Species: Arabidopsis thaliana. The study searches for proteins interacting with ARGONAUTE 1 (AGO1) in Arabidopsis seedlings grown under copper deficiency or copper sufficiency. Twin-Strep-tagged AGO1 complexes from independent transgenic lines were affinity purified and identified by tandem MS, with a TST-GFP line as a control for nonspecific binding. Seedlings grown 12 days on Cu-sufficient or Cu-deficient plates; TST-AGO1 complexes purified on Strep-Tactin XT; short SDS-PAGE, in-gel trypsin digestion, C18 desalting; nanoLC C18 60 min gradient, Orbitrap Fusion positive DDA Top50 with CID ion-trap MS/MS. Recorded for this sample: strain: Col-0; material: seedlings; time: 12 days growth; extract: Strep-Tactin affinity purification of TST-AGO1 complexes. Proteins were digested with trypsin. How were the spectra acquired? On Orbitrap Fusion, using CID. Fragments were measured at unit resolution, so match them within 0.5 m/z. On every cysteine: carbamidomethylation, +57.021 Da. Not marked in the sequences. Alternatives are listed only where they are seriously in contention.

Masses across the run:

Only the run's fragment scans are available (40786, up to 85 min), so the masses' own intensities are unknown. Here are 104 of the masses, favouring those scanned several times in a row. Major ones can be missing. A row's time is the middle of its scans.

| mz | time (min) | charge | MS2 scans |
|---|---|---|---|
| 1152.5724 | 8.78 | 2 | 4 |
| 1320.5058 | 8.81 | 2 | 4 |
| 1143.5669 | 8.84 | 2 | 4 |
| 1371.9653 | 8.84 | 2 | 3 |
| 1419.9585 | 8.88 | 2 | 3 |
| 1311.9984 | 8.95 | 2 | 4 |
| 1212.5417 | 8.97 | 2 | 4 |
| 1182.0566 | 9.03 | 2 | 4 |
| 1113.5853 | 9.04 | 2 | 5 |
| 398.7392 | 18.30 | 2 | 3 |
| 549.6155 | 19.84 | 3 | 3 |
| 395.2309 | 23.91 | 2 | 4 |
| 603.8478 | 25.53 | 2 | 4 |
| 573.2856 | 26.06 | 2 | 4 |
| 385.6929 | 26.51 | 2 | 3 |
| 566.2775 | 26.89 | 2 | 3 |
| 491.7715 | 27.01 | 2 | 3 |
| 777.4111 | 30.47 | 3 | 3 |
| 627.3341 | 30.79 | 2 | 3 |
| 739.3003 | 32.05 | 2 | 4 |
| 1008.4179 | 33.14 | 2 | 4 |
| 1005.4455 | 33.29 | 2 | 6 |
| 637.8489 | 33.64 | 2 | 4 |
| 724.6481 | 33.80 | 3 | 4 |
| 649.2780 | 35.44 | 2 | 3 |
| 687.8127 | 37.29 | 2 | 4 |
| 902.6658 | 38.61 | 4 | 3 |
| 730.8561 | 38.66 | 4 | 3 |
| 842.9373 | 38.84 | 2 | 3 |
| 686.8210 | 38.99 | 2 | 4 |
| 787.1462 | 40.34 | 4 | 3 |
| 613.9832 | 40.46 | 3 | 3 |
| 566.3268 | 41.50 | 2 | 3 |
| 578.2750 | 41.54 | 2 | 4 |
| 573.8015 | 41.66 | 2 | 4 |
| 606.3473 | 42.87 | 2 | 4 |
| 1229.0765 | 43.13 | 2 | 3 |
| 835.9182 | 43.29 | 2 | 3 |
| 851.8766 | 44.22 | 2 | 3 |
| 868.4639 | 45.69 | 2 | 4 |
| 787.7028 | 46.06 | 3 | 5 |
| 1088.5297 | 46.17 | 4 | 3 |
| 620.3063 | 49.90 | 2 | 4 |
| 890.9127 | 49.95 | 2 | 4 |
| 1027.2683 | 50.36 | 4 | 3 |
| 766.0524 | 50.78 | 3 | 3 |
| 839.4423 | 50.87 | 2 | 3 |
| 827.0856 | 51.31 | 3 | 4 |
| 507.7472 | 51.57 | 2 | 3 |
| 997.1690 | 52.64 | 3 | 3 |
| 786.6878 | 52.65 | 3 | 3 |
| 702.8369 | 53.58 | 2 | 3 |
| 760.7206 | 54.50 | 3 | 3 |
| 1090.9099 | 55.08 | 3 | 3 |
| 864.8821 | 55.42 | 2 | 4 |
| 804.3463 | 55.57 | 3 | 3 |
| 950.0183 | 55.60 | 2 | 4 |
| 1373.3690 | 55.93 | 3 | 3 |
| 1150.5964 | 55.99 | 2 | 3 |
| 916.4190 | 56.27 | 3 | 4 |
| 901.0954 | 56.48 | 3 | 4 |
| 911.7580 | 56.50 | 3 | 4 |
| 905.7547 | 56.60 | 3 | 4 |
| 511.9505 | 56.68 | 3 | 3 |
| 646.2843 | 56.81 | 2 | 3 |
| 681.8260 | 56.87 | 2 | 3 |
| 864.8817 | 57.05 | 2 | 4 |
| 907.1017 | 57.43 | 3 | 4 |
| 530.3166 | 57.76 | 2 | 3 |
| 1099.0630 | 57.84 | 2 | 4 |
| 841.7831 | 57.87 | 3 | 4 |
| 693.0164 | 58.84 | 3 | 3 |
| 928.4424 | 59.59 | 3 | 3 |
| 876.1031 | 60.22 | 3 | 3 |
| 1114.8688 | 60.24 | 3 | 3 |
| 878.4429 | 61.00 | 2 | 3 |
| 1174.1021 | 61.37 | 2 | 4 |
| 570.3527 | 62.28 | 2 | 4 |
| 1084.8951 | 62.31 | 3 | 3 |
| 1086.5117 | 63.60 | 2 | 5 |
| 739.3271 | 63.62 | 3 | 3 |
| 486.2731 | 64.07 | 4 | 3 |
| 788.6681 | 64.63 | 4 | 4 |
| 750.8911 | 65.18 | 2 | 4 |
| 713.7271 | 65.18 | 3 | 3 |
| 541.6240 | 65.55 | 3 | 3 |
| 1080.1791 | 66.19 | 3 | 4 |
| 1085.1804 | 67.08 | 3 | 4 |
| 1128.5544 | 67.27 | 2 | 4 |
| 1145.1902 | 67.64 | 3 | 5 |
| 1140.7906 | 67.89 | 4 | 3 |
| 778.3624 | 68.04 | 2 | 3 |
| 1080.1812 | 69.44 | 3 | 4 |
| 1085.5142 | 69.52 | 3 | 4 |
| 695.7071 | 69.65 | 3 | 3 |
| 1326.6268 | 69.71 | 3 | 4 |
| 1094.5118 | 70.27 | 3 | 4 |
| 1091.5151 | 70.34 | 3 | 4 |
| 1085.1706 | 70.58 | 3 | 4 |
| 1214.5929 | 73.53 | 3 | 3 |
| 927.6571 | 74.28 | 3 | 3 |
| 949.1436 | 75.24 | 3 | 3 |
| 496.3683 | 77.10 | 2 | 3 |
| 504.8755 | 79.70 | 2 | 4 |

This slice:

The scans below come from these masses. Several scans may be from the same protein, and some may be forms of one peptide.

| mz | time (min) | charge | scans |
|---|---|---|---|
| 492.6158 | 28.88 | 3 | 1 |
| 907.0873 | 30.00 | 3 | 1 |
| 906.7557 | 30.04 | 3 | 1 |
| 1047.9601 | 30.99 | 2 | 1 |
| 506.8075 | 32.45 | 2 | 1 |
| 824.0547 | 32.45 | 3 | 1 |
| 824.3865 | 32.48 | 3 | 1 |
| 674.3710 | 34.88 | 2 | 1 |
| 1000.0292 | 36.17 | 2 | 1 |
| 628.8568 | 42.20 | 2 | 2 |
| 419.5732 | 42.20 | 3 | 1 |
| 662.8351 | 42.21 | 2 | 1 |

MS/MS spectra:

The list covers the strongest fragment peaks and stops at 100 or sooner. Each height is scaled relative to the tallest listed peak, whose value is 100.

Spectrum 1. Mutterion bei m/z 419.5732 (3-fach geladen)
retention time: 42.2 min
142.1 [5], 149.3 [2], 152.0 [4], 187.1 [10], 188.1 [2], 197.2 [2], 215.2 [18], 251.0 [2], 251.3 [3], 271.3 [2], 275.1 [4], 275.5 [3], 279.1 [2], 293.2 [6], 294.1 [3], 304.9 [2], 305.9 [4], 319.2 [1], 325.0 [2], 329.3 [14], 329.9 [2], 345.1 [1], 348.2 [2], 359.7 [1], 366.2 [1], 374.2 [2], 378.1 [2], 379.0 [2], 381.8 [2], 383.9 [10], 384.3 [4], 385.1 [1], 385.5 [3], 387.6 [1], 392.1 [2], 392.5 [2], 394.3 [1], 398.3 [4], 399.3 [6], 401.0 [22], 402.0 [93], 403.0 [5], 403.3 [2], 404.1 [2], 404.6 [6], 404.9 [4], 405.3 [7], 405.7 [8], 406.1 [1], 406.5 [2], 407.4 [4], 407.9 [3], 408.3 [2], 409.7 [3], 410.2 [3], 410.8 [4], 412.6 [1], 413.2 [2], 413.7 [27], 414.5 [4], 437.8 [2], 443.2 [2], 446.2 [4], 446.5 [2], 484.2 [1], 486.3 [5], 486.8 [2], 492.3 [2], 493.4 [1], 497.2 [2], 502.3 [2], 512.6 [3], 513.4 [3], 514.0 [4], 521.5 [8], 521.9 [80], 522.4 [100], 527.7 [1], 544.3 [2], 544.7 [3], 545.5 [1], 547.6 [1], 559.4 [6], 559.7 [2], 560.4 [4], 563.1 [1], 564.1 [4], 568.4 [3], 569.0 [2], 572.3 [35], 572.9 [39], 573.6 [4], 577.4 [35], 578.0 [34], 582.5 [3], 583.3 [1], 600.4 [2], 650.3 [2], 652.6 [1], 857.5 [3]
Leading candidate: LTANAEIHLFK, probability 99%
Peak assignments: y_9(2+) 521.9, y_10(2+) 572.3, parent-H2O(3+) 413.7, b_2 215.2, y_5(2+) 329.3, a_2 187.1, y_3 407.4, y_7 857.5, y_4 544.3

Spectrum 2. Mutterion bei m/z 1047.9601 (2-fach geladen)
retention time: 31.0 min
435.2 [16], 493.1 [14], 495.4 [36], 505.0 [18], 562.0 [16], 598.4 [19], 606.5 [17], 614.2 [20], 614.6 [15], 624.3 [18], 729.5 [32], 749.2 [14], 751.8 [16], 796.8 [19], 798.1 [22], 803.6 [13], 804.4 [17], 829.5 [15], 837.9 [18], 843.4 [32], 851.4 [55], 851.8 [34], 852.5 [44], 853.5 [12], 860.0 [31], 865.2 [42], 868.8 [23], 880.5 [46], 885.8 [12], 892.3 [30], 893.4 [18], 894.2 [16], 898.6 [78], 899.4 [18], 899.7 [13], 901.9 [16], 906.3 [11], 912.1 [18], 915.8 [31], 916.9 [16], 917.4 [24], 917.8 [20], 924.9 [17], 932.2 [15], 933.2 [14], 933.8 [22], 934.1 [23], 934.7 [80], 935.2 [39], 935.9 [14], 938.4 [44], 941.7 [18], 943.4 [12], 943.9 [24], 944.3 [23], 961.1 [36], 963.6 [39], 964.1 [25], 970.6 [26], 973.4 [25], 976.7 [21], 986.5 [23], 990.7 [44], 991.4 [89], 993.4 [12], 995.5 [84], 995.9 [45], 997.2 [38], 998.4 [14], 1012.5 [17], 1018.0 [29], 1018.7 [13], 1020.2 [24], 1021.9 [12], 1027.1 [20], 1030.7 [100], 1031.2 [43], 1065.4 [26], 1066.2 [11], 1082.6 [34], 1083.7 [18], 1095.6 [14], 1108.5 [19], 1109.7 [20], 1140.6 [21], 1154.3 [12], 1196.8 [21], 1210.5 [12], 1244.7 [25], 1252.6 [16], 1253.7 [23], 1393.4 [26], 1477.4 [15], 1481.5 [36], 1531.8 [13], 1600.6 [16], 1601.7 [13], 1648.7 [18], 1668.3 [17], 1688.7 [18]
Leading candidate: DGQQNANDGSIGSPMQSSSSK, probability 90%
Peak assignments: y_10 995.5, y_8 851.4, y_9 938.4, y_20(2+) 990.7, y_5 495.4, y_15 1481.5, b_11-H2O 1082.6, b_8 843.4, b_13 1244.7, b_12-NH3 1140.6, b_6 614.2, y_12(2+) 598.4, y_11 1108.5, b_11-H2O M+1 1083.7, b_16 1600.6, y_13 1252.6, b_16 M+1 1601.7

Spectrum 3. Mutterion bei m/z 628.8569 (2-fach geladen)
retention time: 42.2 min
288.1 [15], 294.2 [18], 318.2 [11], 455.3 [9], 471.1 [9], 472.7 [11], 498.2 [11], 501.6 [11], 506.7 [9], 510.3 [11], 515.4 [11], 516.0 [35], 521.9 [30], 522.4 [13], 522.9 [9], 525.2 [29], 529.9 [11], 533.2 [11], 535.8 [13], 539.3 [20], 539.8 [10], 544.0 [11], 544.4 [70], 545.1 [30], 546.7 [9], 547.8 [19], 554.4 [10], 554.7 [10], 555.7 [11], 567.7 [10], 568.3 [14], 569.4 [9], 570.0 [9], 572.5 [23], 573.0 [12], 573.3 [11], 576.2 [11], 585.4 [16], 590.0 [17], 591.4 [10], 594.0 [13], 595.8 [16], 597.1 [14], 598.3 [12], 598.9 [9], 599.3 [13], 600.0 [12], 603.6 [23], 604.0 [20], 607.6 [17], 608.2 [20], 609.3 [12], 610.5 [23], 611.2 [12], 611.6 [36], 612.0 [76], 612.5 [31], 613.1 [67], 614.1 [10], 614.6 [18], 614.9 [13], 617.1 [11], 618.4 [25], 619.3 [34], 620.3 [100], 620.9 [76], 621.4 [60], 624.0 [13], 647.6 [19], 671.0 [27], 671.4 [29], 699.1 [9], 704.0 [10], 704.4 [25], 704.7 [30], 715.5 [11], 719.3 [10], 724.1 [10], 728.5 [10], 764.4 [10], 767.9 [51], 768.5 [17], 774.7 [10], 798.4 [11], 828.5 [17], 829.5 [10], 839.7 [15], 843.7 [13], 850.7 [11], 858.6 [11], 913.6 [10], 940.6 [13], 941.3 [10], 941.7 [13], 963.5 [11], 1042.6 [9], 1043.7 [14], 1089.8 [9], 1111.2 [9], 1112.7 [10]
Leading candidate: LTANAEIHLFK, probability 90%
Peak assignments: parent-H2O(2+) 620.3, y_4 544.4, y_9(2+) 521.9, y_2 294.2, b_9 963.5, y_9 1042.6

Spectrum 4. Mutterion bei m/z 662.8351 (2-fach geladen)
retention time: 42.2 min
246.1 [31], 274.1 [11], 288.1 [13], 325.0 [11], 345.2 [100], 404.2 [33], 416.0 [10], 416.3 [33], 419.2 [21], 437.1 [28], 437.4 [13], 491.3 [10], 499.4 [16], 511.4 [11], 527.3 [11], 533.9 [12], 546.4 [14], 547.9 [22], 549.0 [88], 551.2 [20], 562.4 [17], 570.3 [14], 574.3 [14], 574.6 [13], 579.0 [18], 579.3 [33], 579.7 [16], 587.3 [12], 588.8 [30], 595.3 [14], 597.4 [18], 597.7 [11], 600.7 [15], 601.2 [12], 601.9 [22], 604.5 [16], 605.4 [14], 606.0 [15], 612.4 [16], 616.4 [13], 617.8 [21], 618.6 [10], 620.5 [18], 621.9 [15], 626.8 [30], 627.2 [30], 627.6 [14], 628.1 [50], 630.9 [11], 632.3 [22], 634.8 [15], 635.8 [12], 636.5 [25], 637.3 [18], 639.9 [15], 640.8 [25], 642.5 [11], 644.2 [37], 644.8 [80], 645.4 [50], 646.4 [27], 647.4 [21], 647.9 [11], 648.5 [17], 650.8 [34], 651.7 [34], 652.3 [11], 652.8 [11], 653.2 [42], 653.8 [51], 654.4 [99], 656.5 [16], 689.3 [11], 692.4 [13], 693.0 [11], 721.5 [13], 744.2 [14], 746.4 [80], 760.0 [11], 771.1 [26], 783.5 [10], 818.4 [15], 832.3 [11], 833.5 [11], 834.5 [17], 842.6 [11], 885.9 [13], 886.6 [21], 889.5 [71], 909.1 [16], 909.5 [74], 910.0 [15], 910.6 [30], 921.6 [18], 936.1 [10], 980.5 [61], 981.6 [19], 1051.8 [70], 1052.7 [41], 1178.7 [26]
Leading candidate: CLAAYGDAVSAVK, probability 99%
Peak assignments: b_3 345.2, y_8 746.4, y_9 909.5, y_10 980.5, parent-H2O(2+) 653.8, b_5 579.3, y_4 404.2, b_4 416.3, a_2 or y_2 246.1, b_12 1178.7, y_10 M+1 981.6, y_7 689.3, b_2 274.1

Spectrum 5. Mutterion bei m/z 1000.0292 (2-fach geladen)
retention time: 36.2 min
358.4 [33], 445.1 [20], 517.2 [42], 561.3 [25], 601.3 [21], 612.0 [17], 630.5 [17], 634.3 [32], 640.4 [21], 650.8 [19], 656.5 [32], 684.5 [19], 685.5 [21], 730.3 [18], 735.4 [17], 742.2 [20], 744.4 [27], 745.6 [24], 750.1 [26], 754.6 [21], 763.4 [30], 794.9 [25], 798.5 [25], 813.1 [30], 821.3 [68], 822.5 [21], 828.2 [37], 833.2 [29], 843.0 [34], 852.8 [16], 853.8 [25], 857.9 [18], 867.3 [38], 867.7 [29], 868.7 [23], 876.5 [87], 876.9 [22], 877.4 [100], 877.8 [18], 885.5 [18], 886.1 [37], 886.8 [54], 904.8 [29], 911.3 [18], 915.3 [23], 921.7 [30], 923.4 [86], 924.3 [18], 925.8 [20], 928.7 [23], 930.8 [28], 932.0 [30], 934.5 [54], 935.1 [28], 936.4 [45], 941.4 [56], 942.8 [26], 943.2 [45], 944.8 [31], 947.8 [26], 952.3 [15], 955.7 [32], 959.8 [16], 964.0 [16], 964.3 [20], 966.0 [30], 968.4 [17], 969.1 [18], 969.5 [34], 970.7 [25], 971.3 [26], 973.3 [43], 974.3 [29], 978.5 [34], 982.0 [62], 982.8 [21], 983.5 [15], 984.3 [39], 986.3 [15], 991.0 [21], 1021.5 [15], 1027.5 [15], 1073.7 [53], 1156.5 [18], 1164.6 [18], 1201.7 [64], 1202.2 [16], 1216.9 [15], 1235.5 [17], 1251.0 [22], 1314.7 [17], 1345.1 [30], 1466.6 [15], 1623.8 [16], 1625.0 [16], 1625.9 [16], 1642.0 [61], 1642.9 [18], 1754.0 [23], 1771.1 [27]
Leading candidate: TQQPTEIKTEVNLGTSPR, probability 99%
Peak assignments: y_15(2+) or b_15(2+) 821.3, y_11 1201.7, y_15 1642.0, y_10 1073.7, y_5 517.2, b_3 358.4, y_7 744.4, b_7 798.5, parent-H2O(2+) 991.0, b_6 685.5, y_16(2+) 885.5, y_15 M+1 1642.9, b_10 1156.5, y_12 1314.7, y_6 630.5, b_15-NH3 or y_15-H2O 1623.8, b_9 1027.5

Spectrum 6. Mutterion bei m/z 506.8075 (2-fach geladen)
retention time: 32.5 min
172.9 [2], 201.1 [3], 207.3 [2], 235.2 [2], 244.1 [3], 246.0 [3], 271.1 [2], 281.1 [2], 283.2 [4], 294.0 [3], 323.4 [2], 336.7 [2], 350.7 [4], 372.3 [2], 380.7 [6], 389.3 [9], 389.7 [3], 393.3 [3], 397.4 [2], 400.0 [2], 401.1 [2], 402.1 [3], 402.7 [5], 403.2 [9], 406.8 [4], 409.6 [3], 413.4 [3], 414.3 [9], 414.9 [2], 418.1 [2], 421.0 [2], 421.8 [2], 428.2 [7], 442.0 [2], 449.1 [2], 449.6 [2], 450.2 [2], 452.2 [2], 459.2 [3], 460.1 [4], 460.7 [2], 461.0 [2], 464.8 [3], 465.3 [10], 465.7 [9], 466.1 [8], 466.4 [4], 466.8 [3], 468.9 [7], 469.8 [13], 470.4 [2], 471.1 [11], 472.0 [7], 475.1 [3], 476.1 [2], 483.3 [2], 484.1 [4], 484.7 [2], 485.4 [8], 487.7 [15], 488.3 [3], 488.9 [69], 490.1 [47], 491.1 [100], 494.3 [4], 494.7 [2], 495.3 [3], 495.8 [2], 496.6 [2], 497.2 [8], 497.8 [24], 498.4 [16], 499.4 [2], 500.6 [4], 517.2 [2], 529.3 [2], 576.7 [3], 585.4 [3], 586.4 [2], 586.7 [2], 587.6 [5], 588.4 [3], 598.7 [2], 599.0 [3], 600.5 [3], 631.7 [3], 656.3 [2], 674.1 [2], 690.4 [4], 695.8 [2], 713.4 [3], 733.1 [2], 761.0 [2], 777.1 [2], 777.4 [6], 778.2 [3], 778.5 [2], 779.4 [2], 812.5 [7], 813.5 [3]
Leading candidate: SLVGLEGLPK, probability 60% / TVVLATPPSK, probability 5%
Peak assignments, assuming the first: parent-H2O(2+) 497.8, y_4 414.3, y_8 812.5, b_2 201.1, y_2 244.1, y_8 M+1 813.5, y_7 713.4

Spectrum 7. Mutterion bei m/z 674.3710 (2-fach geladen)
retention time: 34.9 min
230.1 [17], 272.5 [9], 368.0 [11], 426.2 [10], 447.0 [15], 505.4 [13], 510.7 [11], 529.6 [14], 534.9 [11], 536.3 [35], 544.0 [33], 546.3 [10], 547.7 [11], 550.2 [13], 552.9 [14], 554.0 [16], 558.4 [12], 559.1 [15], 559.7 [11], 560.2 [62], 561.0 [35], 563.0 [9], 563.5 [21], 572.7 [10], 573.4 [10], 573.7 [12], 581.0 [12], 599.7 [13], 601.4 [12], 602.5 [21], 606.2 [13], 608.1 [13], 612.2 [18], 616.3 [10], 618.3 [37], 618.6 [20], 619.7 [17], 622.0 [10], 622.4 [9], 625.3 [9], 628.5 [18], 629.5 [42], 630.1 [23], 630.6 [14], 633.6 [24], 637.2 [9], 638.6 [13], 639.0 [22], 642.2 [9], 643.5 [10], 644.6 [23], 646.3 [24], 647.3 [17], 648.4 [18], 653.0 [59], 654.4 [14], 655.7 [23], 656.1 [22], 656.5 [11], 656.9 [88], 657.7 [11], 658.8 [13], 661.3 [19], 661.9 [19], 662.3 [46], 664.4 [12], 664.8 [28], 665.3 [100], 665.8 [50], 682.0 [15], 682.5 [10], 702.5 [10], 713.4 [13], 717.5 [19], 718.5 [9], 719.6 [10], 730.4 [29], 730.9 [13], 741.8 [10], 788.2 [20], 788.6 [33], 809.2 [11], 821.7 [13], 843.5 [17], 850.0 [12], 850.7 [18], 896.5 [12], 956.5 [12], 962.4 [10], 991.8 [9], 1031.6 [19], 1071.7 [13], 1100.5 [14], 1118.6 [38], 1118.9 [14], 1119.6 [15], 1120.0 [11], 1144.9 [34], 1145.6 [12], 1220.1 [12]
Leading candidate: TKSNEAVLMGIGK, probability 99%
Peak assignments: parent-H2O(2+) 665.3, b_5 560.2, y_11 1118.6, y_6 618.3, y_8 788.6, b_7 730.4, y_7 717.5, y_10 or b_10 1031.6, b_2 230.1, b_8 843.5, b_7-NH3 713.4, y_5 505.4, b_9-H2O 956.5, y_7 M+1 718.5

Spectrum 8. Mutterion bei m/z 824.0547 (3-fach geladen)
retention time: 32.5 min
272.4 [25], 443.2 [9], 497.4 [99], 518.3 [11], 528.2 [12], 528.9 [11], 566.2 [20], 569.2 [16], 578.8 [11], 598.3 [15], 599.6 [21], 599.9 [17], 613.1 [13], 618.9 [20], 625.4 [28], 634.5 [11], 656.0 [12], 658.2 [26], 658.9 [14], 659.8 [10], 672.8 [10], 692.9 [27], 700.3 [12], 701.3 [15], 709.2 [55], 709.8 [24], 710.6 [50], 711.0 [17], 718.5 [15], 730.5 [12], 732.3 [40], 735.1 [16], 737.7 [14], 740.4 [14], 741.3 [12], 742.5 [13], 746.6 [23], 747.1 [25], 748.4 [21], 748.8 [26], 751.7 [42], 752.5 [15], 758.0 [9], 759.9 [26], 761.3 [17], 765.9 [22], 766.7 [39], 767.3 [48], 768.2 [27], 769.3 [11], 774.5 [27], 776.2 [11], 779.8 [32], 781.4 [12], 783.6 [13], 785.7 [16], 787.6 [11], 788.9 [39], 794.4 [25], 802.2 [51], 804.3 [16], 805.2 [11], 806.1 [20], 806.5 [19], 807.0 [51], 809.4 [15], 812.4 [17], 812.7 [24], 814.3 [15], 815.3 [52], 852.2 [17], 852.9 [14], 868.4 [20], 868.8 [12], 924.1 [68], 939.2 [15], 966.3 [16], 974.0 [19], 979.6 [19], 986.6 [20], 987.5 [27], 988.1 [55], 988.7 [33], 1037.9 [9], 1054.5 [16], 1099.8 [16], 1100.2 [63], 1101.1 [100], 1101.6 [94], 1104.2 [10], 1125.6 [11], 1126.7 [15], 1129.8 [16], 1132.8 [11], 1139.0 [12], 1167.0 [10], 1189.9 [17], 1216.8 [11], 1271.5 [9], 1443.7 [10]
Leading candidate: ATPGHTAGCVTYVTGEGADQPQPR, probability 99%
Peak assignments: y_21(2+) 1101.1, y_4 497.4, b_22(2+) 1100.2, b_14(2+) or y_13(2+) 709.2, b_16(2+) 802.2, y_22(3+) 766.7, y_5 625.4, b_20(2+) 987.5, y_14(2+) 759.9, y_2 272.4, y_8 868.4, y_10 1054.5, y_15(2+) 809.4, b_15(2+) 737.7, y_6 740.4

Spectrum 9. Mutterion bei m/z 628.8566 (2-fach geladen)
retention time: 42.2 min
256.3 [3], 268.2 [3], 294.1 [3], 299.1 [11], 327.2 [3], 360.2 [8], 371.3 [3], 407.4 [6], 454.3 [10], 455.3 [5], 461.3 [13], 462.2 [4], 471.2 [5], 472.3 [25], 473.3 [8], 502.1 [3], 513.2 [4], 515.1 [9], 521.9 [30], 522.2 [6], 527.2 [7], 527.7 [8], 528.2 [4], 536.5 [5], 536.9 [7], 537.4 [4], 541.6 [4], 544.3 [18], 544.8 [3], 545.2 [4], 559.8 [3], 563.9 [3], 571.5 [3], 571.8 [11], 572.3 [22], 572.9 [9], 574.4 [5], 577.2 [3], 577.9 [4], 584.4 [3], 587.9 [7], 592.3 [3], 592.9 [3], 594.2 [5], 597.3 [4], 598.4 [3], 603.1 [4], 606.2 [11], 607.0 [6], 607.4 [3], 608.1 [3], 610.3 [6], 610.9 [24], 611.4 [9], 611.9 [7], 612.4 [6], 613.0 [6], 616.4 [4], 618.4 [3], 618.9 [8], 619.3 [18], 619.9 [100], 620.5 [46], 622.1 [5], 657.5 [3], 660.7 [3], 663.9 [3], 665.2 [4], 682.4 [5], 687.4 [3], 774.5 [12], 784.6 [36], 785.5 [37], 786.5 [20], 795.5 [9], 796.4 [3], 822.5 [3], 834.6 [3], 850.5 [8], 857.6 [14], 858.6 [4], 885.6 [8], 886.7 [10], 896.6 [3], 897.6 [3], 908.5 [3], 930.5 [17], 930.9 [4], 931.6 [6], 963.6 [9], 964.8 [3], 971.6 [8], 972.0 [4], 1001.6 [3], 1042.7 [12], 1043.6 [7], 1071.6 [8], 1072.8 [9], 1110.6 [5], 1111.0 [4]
Same precursor as scan 3 and at about the same time. Recurring here: that scan's b_9, y_4, y_9 and y_9(2+).
Leading candidate: LTANAEIHLFK, probability 99%
Peak assignments: parent-H2O(2+) 619.9, y_9(2+) 521.9, y_10(2+) or a_6 572.3, y_6 786.5, y_4 544.3, y_7 857.6, y_9 1042.7, b_5-NH3 454.3, b_9 963.6, y_8 971.6, b_8 850.5, y_9 M+1 1043.6, y_3 407.4, y_7 M+1 858.6, y_5 657.5, b_3-H2O 268.2, b_9 M+1 964.8

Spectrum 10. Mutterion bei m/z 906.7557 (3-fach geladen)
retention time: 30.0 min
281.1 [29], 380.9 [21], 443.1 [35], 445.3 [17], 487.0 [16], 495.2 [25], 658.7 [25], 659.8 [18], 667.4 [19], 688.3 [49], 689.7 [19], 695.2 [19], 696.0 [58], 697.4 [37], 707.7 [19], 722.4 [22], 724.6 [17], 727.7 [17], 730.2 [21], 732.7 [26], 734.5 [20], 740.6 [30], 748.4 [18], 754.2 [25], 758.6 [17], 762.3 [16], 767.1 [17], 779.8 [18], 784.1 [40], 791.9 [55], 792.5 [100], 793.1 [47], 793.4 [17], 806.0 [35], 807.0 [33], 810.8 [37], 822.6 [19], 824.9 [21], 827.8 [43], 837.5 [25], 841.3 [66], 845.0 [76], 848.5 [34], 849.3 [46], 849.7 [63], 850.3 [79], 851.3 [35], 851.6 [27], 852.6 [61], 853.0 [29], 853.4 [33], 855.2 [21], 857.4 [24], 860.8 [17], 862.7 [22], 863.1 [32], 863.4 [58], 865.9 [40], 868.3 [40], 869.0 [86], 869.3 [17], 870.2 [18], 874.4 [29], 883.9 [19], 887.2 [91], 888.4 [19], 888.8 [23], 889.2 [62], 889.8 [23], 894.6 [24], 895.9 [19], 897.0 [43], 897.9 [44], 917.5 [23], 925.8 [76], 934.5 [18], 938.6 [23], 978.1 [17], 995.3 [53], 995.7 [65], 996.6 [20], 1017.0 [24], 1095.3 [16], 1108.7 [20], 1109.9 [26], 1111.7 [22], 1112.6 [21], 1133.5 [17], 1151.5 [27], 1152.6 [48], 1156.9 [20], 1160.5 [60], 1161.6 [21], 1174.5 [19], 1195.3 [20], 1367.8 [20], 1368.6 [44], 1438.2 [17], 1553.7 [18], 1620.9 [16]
Relative to scan 2, the neutral mass is about 623.34 Da heavier. The peaks in common include that scan's y_5, y_9, y_10 and y_11.
Leading candidate: GNLNPKDGQQNANDGSIGSPMQSSSSK, probability 90%
Peak assignments: y_10 995.7, y_25(3+) 849.7, y_23(2+) 1160.5, y_18(2+) 897.9, b_16(2+) 806.0, y_5 495.2, y_9 938.6, b_17(2+) 862.7, b_7-NH3 722.4, y_10 M+1 996.6, y_11 1108.7, y_14 1367.8, b_13-H2O(2+) 667.4, b_19(2+) 934.5, b_15(2+) 762.3

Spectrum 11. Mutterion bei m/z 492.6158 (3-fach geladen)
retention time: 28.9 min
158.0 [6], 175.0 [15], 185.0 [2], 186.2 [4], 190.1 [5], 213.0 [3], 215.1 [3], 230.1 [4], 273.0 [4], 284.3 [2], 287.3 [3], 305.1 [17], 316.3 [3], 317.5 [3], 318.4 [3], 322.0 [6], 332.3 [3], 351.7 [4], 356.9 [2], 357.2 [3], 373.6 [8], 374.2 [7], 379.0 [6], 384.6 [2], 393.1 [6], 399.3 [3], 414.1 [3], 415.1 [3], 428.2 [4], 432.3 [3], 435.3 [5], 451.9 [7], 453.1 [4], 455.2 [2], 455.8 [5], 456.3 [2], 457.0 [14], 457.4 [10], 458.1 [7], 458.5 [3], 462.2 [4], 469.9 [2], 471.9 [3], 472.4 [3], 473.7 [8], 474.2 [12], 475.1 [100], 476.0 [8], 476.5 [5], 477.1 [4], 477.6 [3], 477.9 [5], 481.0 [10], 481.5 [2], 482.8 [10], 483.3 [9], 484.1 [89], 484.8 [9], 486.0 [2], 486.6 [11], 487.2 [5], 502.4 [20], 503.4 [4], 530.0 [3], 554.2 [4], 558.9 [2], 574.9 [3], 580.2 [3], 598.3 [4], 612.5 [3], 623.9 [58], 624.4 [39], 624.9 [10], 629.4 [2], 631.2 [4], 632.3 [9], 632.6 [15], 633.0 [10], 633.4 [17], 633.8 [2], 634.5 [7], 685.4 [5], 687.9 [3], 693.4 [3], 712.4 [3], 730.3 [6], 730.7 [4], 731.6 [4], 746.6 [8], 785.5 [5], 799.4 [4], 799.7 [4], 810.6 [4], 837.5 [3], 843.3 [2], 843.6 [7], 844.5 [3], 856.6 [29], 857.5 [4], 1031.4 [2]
Relative to scan 7, the neutral mass is about 128.10 Da heavier. Shared peaks include that scan's b_8. Shifted by that mass: scan 7's y_5 to 633.4 (y_6 here), y_6 to 746.6 (y_7 here).
Leading candidate: TKSNEAVLMGIGKK, probability 99%
Peak assignments: y_12(2+) 623.9, y_5 502.4, y_6 633.4, y_7(2+) 373.6, y_7 746.6, b_8 843.6, y_5 M+1 503.4, y_3 332.3, b_8 M+1 844.5

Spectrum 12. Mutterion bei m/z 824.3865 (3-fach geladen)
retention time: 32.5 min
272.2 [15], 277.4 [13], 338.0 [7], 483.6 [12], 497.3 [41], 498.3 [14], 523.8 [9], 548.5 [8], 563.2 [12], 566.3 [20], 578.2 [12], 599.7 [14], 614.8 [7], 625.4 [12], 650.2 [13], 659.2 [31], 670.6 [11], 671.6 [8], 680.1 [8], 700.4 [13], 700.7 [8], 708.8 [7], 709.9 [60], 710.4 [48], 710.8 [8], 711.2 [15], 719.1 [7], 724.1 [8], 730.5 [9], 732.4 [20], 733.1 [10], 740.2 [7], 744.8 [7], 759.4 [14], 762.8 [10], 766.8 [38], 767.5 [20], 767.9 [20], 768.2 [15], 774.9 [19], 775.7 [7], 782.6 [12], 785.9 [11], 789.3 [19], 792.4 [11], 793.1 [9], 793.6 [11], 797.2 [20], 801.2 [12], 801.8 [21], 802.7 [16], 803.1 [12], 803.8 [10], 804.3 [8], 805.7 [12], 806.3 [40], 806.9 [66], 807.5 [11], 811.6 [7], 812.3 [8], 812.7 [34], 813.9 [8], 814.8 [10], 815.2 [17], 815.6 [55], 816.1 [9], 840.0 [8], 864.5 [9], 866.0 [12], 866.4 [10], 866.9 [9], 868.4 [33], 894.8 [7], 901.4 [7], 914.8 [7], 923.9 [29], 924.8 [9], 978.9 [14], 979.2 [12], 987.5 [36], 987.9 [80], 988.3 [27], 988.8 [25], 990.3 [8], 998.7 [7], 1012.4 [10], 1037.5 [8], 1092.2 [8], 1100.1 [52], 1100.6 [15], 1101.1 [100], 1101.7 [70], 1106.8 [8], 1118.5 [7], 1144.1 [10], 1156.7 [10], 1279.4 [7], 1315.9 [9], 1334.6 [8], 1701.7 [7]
Leading candidate: ATPGHTAGCVTYVTGEGADQPQPR picked at isotope +1, probability 35%
Peak assignments: y_21(2+) 1101.1, b_20(2+) 987.9, b_22(2+) 1100.1, y_4 497.3, y_22(3+) 766.8, y_8 868.4, b_16(2+) 801.8, y_2 272.2, y_4 M+1 498.3, y_5 625.4, b_18(2+) 866.0, y_11(2+) 578.2, b_16-H2O(2+) 793.1, y_10-NH3 1037.5, y_7 811.6, b_14(2+) 708.8, y_6 740.2

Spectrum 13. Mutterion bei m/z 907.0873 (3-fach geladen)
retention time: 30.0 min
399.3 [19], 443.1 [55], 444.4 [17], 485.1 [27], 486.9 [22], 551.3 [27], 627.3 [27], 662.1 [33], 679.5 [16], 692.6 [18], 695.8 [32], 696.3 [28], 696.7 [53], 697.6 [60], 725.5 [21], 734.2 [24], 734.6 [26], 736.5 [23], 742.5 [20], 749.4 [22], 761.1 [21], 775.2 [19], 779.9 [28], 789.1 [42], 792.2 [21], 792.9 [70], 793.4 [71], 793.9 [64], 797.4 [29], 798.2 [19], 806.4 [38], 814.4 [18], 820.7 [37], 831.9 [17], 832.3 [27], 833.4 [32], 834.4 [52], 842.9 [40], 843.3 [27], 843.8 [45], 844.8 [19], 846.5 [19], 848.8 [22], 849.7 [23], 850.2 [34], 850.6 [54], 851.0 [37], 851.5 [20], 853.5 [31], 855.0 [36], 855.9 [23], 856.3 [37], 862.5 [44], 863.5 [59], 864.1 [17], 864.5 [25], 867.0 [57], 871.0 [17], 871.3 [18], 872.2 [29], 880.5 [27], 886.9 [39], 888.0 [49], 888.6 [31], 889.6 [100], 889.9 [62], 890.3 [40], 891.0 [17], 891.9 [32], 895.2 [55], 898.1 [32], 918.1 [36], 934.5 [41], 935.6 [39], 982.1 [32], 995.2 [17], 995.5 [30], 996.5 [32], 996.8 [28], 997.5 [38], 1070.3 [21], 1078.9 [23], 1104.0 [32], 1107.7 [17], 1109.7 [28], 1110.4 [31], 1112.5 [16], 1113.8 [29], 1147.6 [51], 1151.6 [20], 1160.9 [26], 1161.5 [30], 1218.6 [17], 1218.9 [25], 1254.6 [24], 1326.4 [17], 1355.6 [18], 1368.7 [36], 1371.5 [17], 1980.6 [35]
Leading candidate: GNLNPKDGQQNANDGSIGSPMQSSSSK picked at isotope +1, probability 50%
Peak assignments: y_26(3+) 888.0, b_17(2+) 862.5, b_19(2+) 934.5, b_16(2+) 806.4, y_18(2+) 898.1, y_10 995.5, y_13(2+) 627.3, y_23(2+) 1160.9, b_14(2+) 734.2, y_23-H2O(2+) 1151.6, b_4 399.3

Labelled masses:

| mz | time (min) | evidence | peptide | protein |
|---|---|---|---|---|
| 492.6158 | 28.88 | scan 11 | TKSNEAVLMGIGKK | EIF(ISO)4E |
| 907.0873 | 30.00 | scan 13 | GNLNPKDGQQNANDGSIGSPMQSSSSK picked at isotope +1 (uncertain) | LUH, if the peptide is right |
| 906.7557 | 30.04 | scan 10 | GNLNPKDGQQNANDGSIGSPMQSSSSK | LUH |
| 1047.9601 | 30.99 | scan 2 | DGQQNANDGSIGSPMQSSSSK | LUH |
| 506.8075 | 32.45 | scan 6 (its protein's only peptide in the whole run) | SLVGLEGLPK (uncertain) | At2g20380, if the peptide is right (rests on one peptide) |
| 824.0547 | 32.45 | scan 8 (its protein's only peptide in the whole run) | ATPGHTAGCVTYVTGEGADQPQPR | GLY3 (rests on one peptide) |
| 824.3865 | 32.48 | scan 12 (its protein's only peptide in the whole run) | ATPGHTAGCVTYVTGEGADQPQPR picked at isotope +1 (only a guess) | GLY3, if the peptide is right (rests on one peptide) |
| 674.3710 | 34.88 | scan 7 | TKSNEAVLMGIGK | EIF(ISO)4E |
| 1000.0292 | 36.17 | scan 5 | TQQPTEIKTEVNLGTSPR | LUH |
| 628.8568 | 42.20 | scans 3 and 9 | LTANAEIHLFK | EIF(ISO)4E |
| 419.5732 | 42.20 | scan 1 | LTANAEIHLFK | EIF(ISO)4E |
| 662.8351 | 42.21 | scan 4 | CLAAYGDAVSAVK | TWD40-2 |

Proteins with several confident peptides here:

- Scans 1, 3, 7, 9 and 11: 3 peptides of Eukaryotic translation initiation factor isoform 4E (EIF(ISO)4E, O04663). These scans cover residues 75-85 and 159-172 of its 198 residues.
- Scans 2, 5 and 10: 3 peptides of Transcriptional corepressor LEUNIG_HOMOLOG (LUH, O48847). These scans cover residues 196-213 and 321-347 of its 787 residues. Scan 13 may belong here too.